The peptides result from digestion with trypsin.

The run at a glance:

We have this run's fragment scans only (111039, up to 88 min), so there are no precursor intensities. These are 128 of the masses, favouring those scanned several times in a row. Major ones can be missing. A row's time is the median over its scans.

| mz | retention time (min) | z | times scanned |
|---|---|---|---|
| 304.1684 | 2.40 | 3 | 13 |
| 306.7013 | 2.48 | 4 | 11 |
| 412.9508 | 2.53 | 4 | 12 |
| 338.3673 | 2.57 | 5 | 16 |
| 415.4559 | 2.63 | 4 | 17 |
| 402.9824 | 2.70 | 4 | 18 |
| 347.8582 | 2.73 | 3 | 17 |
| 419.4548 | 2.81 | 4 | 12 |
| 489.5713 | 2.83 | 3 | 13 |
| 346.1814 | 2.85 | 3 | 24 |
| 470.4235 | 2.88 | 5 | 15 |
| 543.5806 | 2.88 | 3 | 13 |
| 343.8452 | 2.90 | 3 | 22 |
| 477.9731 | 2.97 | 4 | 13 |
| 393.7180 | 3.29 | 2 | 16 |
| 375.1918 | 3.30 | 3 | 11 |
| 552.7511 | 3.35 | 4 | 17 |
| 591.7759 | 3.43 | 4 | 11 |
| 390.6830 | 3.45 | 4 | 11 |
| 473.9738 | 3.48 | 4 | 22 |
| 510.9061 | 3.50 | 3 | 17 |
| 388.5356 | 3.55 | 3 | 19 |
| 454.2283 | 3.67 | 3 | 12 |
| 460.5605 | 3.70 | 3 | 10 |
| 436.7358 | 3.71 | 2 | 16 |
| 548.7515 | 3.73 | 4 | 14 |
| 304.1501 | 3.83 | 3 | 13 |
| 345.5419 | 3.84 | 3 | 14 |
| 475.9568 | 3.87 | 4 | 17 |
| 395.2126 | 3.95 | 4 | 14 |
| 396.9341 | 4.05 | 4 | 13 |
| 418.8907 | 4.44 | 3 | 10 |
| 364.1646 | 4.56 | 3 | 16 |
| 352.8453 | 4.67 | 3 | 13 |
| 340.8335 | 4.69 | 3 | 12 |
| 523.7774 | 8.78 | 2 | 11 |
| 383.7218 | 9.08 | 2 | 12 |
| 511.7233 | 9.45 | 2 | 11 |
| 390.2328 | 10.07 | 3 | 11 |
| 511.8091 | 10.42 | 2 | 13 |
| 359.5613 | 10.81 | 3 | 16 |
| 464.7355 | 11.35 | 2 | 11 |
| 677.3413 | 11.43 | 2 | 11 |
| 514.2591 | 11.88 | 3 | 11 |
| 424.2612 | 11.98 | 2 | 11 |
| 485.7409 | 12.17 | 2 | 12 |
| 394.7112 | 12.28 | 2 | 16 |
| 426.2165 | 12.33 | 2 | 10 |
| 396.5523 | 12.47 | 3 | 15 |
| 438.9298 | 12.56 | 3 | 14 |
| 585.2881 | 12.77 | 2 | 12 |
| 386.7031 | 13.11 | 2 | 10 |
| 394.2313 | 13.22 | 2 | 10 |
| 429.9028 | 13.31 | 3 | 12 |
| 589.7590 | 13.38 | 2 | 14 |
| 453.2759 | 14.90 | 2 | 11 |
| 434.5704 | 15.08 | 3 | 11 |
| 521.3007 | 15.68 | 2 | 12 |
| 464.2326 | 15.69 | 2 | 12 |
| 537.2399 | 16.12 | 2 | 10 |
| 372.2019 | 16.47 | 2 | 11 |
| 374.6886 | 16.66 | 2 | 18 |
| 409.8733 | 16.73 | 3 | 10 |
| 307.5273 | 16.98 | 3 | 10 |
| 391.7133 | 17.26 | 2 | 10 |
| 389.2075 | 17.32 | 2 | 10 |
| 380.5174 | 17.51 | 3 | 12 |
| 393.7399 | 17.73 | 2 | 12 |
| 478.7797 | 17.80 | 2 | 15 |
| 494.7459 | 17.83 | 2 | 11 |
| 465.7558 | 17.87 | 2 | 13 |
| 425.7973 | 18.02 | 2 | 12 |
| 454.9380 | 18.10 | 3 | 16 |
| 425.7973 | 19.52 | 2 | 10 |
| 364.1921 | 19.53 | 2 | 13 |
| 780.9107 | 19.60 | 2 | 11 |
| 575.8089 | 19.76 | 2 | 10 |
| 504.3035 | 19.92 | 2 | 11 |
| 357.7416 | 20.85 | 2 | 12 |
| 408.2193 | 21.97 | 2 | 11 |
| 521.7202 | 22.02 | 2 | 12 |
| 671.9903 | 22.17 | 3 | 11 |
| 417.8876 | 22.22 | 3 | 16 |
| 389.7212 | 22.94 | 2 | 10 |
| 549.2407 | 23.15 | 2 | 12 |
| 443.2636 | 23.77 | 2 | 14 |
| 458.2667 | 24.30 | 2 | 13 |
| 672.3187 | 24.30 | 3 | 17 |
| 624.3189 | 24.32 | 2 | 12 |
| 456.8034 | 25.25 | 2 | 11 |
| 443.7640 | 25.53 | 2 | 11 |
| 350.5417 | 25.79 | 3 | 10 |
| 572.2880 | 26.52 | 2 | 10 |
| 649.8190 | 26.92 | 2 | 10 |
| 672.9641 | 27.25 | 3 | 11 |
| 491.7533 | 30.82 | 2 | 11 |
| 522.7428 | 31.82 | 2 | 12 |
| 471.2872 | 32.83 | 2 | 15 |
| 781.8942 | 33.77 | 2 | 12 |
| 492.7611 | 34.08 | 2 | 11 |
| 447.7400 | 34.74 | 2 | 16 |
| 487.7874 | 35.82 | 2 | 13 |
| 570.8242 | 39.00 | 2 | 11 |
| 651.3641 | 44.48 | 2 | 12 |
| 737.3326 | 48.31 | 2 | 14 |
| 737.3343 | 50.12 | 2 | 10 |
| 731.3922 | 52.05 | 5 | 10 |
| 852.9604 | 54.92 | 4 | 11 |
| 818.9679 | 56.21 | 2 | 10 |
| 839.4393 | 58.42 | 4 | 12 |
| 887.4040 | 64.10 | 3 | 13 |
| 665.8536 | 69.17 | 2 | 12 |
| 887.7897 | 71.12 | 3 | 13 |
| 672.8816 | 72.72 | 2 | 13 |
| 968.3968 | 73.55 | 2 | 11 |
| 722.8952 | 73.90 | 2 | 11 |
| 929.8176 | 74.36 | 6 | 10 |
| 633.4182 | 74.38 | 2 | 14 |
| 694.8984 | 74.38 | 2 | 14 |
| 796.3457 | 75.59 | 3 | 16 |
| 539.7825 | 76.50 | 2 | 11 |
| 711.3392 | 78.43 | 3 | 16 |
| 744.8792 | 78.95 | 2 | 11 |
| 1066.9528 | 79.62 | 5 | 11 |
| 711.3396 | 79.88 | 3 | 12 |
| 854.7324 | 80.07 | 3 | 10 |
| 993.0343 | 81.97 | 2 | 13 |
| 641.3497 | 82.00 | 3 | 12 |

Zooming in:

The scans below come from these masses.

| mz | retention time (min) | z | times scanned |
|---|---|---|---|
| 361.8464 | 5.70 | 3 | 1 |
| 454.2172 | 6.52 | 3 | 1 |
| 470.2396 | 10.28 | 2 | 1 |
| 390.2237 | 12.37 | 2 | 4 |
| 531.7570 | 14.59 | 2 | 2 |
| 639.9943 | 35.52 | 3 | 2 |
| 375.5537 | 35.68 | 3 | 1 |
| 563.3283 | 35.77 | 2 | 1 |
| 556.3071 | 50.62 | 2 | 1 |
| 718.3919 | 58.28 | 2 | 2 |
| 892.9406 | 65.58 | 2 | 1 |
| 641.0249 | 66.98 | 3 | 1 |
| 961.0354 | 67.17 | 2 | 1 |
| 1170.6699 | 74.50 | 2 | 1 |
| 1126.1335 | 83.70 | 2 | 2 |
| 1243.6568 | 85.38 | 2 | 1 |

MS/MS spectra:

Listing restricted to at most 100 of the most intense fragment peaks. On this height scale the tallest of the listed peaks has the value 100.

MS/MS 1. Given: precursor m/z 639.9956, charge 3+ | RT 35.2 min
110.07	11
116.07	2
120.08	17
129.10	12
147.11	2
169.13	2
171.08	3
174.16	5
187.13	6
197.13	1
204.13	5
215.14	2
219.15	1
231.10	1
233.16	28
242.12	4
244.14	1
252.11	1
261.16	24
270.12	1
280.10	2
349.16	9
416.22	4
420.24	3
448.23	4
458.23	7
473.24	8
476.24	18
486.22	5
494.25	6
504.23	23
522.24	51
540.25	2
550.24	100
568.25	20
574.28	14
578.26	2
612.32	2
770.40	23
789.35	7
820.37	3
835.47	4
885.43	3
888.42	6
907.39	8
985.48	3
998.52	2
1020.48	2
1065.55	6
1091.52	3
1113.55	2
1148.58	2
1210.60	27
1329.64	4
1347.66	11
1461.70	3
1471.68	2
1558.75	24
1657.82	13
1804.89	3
Peptide matches:
1. LFVPNHPDIDPVTGPDGK | almost certain
Annotation:
imm(H)	110.07
imm(F)	120.08
y1-H2O	129.10
y1	147.11
internal VP-CO	169.13
internal VP	197.13
y2	204.13
a2	233.16
internal NH	252.11
b2	261.16
internal PNH	349.16
y4	416.22
internal VPNH	448.23
y5	473.24
y6	574.28
y8	770.40
y9	885.43
y10	998.52
y11	1113.55
b10	1148.58
y12	1210.60
y13-H2O	1329.64
y13	1347.66
y14	1461.70
y15	1558.75
y16	1657.82
y17	1804.89

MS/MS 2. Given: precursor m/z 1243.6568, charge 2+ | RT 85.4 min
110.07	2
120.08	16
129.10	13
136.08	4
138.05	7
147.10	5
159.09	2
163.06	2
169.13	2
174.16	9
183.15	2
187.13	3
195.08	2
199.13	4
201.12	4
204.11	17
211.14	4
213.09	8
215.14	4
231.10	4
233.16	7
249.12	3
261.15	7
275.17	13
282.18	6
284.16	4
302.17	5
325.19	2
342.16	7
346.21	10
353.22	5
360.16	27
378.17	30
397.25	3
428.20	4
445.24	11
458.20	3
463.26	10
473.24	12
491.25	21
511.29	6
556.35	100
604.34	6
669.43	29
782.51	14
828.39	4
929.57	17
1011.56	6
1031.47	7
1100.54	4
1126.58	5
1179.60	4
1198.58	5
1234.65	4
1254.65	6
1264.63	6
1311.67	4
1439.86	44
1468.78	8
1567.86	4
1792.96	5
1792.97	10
Peptide matches:
1. SLTLYDPGAVTLQDLSTQFFLR selected as M+1 | highly likely
Annotation:
imm(F)	120.08
imm(Y)	136.08
b2	201.12
b3-H2O	284.16
b3	302.17
b4-H2O	397.25
y8	1011.56
y9	1126.58
p-NH3²⁺	1234.65
y10	1254.65
y12	1468.78
y13	1567.86
y16	1792.96

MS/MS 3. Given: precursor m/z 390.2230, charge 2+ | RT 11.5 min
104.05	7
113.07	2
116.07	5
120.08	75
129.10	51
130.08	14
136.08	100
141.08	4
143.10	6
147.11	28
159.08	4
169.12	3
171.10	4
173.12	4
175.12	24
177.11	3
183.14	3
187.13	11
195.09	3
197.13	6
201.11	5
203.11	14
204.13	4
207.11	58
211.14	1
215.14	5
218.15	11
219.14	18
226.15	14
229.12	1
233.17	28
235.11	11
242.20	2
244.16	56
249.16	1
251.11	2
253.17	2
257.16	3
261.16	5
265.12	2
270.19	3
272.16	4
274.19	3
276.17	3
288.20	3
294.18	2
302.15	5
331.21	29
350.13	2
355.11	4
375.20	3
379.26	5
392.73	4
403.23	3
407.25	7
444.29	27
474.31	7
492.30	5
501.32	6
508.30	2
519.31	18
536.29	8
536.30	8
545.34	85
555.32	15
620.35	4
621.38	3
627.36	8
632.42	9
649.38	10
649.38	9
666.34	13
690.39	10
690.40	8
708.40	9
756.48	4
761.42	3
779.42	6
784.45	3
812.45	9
Peptide matches:
1. AYTLGVR | almost certain
Annotation:
imm(Y)	136.08
y1	175.12
a2	207.11
b2	235.11
y2-NH3	257.16
y2	274.19
y3	331.21
y4	444.29
y5	545.34
y6-H2O	690.39
y6	708.40

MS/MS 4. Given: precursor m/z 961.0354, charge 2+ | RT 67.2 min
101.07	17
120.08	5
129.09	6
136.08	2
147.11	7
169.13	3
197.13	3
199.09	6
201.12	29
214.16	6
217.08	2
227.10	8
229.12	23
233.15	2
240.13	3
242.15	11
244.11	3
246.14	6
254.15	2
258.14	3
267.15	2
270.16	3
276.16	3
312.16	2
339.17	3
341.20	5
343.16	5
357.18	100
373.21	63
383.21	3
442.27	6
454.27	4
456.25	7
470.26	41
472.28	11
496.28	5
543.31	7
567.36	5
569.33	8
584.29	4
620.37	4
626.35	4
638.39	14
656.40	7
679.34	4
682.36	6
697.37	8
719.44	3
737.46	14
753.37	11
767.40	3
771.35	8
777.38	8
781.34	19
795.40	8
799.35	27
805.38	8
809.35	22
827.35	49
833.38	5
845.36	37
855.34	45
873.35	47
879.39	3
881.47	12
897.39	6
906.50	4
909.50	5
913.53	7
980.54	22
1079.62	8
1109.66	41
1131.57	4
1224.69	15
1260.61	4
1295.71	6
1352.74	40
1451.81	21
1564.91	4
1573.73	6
Peptide matches:
1. DIQIVGADPVGSILAVPEK | almost certain
Annotation:
imm(Q)	101.07
y1	147.11
internal PV-CO	169.13
internal PV	197.13
a2	201.12
internal IQ-CO	214.16
internal PE	227.10
b2	229.12
internal IQ	242.15
internal PVG	254.15
y2-H2O	258.14
y2	276.16
internal DPV	312.16
b3-H2O	339.17
internal VGAD	343.16
b3	357.18
y3	373.21
a4	442.27
y4-H2O	454.27
b4	470.26
y4	472.28
y5	543.31
b5	569.33
b6	626.35
y6-H2O	638.39
y6	656.40
y9	913.53
y11	1109.66
y12	1224.69
y13	1295.71
y14	1352.74
y15	1451.81

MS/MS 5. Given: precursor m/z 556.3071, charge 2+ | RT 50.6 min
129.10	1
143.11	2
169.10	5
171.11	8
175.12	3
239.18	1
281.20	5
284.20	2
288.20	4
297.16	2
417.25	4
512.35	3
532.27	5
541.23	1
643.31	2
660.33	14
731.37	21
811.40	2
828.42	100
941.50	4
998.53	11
Peptide matches:
1. IGLPAQDELR | almost certain
Annotation:
internal PA	169.10
b2	171.11
y1	175.12
b3	284.20
y2	288.20
internal PAQ	297.16
y3	417.25
y4	532.27
internal PAQDE	541.23
y5-NH3	643.31
y5	660.33
y6	731.37
y7-NH3	811.40
y7	828.42
y8	941.50
y9	998.53

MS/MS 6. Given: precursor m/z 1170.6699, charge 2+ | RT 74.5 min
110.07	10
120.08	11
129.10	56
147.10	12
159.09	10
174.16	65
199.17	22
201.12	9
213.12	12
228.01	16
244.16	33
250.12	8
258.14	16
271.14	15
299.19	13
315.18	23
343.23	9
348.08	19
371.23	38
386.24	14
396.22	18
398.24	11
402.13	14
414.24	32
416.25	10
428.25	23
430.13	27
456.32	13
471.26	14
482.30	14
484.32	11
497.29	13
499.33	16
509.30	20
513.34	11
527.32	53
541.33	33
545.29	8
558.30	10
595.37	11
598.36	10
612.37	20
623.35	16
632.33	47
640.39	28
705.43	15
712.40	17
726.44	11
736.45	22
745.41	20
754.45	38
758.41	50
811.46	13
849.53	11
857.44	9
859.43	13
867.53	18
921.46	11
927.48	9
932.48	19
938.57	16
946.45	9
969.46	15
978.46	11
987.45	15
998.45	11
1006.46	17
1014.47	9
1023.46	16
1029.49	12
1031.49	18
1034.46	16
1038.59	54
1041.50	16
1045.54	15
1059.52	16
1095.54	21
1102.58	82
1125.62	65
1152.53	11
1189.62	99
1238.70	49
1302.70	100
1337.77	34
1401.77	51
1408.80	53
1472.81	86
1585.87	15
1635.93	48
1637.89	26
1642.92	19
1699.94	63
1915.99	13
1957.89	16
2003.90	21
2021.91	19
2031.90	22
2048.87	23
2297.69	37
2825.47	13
Peptide matches:
1. IISGLGVGGIAVLSPMLISETSPK selected as M+1 | highly likely
Annotation:
y1-H2O	129.10
internal ISG	258.14
a4	343.23
b4	371.23
y4-H2O	414.24
a5	456.32
b5	484.32
b9	754.45
b10-H2O	849.53
b10	867.53
b11	938.57
y10	1102.58
y11	1189.62
y12	1302.70
y13	1401.77
y14	1472.81
y16	1642.92
y17	1699.94

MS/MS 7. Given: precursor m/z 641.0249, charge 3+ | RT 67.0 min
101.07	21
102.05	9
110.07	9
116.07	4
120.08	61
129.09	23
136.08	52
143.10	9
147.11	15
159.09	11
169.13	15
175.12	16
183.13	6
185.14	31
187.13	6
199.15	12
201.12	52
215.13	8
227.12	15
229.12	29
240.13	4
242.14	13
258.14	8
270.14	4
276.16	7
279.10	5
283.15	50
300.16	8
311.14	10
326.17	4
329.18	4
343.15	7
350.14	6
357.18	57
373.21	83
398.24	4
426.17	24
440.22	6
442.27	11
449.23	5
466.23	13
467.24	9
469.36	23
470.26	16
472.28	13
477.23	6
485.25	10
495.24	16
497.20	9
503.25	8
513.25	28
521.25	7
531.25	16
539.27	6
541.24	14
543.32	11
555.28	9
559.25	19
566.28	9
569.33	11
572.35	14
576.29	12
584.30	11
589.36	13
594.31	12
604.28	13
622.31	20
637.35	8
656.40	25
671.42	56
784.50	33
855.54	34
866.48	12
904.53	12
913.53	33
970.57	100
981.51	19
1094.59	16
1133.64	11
The same neutral mass as scan 4, at another charge and at about the same time. Shared peaks include that scan's b4, b5, y2, y3, y4, y5, y6 and y9.
Peptide matches:
1. DIQIVGADPVGSILAVPEK | almost certain
Annotation:
imm(Q)	101.07
a2	201.12
b2	229.12
y2-H2O	258.14
y2	276.16
a3	329.18
b3	357.18
y3	373.21
a4	442.27
b4	470.26
y4	472.28
y5	543.32
b5	569.33
y6	656.40
y9	913.53
Looks chimeric with: FYDAIVNALVR (2+, m/z 640.85): y1 175.12, b2 311.14, b3 426.17, b4 497.20, y5 572.35, y6 671.42, y7 784.50, y8 855.54, y9 970.57, y10 1133.64

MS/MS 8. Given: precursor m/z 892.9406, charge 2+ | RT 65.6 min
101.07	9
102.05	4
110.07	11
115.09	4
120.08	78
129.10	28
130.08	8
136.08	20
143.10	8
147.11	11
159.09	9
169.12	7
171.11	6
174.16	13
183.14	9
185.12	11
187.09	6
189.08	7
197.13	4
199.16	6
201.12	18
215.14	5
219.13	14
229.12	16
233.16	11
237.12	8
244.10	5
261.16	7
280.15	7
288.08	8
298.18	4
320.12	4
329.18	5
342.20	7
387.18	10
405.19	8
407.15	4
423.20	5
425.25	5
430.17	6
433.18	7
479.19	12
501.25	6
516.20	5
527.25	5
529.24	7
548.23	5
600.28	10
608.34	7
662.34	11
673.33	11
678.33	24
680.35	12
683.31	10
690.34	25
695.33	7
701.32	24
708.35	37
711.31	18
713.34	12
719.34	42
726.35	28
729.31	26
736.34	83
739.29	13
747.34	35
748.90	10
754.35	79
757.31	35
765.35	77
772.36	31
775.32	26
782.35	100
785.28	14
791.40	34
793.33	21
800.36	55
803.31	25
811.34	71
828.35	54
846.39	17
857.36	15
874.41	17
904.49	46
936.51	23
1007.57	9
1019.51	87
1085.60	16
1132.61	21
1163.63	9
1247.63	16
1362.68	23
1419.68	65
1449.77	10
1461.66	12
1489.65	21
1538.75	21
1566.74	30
Peptide matches:
1. RTEYQLLDIDDGFLS | almost certain
Annotation:
imm(Q)	101.07
imm(F)	120.08
imm(Y)	136.08
y2-H2O	201.12
y2	219.13
internal DDG	288.08
internal DGF	320.12
b5	678.33
b7	904.49
b8	1019.51
b9	1132.61
b10	1247.63
b12	1419.68
a13	1538.75
b13	1566.74

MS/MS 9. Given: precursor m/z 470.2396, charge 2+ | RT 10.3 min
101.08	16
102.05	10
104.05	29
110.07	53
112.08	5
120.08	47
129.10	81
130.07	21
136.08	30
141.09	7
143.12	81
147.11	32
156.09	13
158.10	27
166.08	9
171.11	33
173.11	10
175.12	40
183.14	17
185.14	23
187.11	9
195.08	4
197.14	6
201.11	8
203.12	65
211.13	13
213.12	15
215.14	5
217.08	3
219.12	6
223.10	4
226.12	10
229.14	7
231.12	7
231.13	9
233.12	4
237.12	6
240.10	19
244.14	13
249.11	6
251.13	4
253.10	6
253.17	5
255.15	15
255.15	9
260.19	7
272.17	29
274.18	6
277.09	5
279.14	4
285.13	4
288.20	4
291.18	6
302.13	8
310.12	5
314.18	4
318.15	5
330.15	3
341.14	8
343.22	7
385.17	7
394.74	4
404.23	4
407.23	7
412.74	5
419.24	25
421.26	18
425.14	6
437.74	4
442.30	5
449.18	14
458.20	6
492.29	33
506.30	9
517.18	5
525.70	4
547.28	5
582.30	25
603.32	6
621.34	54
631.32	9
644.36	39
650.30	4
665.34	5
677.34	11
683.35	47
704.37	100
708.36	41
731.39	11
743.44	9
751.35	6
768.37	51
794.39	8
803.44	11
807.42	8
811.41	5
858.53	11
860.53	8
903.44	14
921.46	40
Peptide matches:
1. QQTYFPR | almost certain
Annotation:
imm(F)	120.08
imm(Y)	136.08
y1	175.12
b2-NH3	240.10
y2-NH3	255.15
y2	272.17
y3	419.24
y4	582.30
b5-H2O	650.30
y5-H2O	665.34
y5	683.35
y6-NH3	794.39
y6	811.41

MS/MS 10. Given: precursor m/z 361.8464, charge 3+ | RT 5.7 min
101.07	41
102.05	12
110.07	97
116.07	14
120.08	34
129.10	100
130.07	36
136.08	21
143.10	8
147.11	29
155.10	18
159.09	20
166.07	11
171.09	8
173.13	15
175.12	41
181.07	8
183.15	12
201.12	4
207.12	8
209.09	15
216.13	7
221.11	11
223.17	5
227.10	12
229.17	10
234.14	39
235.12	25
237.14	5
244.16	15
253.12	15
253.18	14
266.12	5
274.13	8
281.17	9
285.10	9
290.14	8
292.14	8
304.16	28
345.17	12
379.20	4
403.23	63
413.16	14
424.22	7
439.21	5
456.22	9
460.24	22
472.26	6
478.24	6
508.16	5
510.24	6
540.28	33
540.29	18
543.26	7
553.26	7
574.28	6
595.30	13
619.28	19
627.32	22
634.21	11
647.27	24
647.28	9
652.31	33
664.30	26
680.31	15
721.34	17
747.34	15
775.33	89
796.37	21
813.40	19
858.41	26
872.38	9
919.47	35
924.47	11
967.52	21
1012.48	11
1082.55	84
Peptide matches:
1. AGPHFNPESK | highly likely
Annotation:
imm(E)	102.05
imm(H)	110.07
imm(F)	120.08
y1	147.11
y2-H2O	216.13
y2	234.14
internal GPH	292.14
y3-H2O	345.17
internal GPHF	439.21
y4	460.24
y8²⁺	478.24
b5	510.24
y5	574.28
b7	721.34
y7	858.41
y9	1012.48

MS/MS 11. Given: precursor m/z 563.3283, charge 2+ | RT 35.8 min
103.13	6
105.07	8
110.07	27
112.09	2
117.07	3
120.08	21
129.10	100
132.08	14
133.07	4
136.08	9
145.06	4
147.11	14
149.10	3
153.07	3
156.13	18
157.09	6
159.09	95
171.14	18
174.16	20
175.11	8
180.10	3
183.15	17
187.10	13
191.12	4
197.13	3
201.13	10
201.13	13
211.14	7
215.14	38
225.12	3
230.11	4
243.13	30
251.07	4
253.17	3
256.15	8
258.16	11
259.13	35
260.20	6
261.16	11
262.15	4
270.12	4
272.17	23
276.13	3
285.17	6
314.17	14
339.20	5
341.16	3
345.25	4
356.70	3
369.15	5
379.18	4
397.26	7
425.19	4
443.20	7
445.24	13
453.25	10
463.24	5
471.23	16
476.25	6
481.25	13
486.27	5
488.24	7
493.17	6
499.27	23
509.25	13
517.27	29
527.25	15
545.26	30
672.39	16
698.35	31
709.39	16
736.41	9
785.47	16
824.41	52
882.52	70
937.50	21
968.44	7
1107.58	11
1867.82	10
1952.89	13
Peptide matches:
1. IEPLQFHLK selected as M+1 | almost certain
Annotation:
imm(H)	110.07
imm(F)	120.08
y1	147.11
a2	215.14
b2-H2O	225.12
b2	243.13
y2	260.20
internal PLQ	339.20
y3	397.26
internal PLQF	486.27
y5	672.39
y6	785.47
y7	882.52

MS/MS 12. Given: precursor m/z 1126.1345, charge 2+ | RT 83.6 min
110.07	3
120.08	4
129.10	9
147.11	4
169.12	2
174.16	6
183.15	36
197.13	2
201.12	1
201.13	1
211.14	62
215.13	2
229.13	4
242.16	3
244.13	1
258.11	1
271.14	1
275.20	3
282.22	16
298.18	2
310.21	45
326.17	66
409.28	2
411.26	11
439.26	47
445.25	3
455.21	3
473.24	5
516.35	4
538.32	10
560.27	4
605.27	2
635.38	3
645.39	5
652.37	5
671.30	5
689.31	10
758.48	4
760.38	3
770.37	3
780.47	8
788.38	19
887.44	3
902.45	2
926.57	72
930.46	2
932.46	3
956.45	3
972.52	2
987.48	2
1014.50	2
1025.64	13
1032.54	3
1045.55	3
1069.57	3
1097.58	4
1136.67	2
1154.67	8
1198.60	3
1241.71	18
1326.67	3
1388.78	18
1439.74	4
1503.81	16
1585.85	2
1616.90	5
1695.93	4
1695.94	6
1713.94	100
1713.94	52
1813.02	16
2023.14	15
Peptide matches:
1. [+42.0106]-SVPIVPIDFSEVPALEQLKK | almost certain
Annotation:
imm(F)	120.08
internal VP	197.13
a2	201.12
internal EQ	258.11
a3	298.18
internal VPI	310.21
b3	326.17
internal VPIV	409.28
a4	411.26
b4	439.26
internal PIDF	473.24
y4	516.35
b5	538.32
internal PIDFS	560.27
b6	635.38
y5	645.39
internal PALEQL	652.37
internal PIDFSE	689.31
y6	758.48
y8	926.57
y9	1025.64
b10	1097.58
y10-H2O	1136.67
y10	1154.67
y11	1241.71
y12	1388.78
y13	1503.81
y14	1616.90
y15-H2O	1695.93
y15	1713.94
y16	1813.02
y18	2023.14

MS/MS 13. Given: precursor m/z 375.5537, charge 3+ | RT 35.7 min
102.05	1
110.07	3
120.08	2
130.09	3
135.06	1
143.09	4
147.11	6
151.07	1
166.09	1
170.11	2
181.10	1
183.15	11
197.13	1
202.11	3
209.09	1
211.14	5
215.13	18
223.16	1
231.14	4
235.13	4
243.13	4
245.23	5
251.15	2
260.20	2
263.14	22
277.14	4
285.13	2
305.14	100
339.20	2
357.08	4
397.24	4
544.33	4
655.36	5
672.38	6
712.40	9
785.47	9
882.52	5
Peptide matches:
1. IEPLQFHLK | almost certain
Annotation:
imm(E)	102.05
imm(H)	110.07
imm(F)	120.08
y1-NH3	130.09
b2	243.13
y2	260.20
y4	544.33
y5-NH3	655.36
y5	672.38
y6	785.47
y7	882.52

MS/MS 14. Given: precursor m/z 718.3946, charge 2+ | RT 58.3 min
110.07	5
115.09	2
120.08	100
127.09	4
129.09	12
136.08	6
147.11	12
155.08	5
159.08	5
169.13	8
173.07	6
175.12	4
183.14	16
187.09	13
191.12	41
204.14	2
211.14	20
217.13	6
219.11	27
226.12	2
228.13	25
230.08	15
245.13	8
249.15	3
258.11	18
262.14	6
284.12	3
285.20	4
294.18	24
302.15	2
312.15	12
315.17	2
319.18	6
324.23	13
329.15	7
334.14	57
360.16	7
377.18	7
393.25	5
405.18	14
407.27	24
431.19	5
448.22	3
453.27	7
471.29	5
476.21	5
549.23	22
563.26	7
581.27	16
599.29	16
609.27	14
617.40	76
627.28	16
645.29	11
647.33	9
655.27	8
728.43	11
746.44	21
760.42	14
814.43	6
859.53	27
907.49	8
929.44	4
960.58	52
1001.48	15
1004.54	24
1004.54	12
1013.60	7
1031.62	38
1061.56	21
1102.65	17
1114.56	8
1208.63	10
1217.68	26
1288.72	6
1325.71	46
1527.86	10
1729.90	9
Peptide matches:
1. FADAATLEPIIFK | almost certain
Annotation:
imm(F)	120.08
y1	147.11
a2	191.12
b2	219.11
internal ADA	258.11
y2	294.18
internal PII	324.23
internal ADAA	329.15
b3	334.14
a4	377.18
b4	405.18
y3	407.27
a5	448.22
internal LEPI	453.27
internal PIIF	471.29
b5	476.21
y5	617.40
y6-H2O	728.43
y6	746.44
y7	859.53
y8	960.58
y9-H2O	1013.60
y9	1031.62
y10	1102.65
y11	1217.68
y12	1288.72

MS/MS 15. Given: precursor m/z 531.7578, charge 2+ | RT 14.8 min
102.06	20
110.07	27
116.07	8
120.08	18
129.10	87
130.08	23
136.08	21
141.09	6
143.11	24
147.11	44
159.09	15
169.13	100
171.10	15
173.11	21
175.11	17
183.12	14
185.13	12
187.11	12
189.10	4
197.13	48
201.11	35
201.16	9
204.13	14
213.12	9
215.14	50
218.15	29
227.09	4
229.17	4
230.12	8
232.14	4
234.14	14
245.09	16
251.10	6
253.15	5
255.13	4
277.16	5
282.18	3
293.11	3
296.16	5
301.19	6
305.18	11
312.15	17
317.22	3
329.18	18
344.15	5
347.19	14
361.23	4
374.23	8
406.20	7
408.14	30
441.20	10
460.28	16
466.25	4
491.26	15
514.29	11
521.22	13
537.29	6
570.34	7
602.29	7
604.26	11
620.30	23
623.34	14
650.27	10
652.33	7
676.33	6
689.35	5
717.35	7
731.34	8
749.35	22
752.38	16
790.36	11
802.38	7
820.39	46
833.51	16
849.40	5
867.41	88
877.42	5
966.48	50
Peptide matches:
1. EIAEEWASK | almost certain
Annotation:
a1	102.06
imm(W)	159.09
a2	215.14
y2	234.14
b3-H2O	296.16
y3	305.18
y4	491.26
y5-H2O	602.29
y5	620.30
y6-H2O	731.34
y6	749.35
y7	820.39

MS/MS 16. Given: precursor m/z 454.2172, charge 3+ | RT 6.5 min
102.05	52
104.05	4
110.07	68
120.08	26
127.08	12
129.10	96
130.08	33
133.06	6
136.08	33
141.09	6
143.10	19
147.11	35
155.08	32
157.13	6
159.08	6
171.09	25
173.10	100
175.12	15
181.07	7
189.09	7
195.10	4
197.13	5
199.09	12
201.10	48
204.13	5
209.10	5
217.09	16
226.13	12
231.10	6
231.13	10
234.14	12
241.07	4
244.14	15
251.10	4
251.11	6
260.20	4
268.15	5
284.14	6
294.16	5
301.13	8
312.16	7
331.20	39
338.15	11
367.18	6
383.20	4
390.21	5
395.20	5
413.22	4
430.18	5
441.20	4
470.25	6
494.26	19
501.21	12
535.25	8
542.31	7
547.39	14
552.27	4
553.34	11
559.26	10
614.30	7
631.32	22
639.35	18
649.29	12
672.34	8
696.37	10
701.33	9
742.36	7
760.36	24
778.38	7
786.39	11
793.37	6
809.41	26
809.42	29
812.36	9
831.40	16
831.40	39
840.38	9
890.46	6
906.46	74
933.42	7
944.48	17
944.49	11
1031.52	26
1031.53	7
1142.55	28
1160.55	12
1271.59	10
Peptide matches:
1. AEESLAEHYPSK | almost certain
Annotation:
imm(E)	102.05
imm(H)	110.07
imm(Y)	136.08
y2	234.14
y3	331.20
internal AEH	338.15
y4	494.26
internal AEHY	501.21
y5-NH3	614.30
y5	631.32
y6-H2O	742.36
y6	760.36
y7	831.40
y8	944.48
y9	1031.52
y10-H2O	1142.55
y10	1160.55
y11-H2O	1271.59

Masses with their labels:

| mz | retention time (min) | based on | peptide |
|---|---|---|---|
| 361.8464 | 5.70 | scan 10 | AGPHFNPESK |
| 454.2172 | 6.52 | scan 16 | AEESLAEHYPSK |
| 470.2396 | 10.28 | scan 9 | QQTYFPR |
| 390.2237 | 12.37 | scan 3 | AYTLGVR |
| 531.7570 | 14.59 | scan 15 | EIAEEWASK |
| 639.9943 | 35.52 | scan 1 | LFVPNHPDIDPVTGPDGK |
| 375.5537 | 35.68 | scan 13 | IEPLQFHLK |
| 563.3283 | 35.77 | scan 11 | IEPLQFHLK selected as M+1 |
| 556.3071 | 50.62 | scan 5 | IGLPAQDELR |
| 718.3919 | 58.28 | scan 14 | FADAATLEPIIFK |
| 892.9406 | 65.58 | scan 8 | RTEYQLLDIDDGFLS |
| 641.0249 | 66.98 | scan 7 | DIQIVGADPVGSILAVPEK |
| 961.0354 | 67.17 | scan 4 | DIQIVGADPVGSILAVPEK |
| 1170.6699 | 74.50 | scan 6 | IISGLGVGGIAVLSPMLISETSPK selected as M+1 |
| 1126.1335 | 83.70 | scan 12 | [+42.0106]-SVPIVPIDFSEVPALEQLKK |
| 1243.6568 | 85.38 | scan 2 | SLTLYDPGAVTLQDLSTQFFLR selected as M+1 |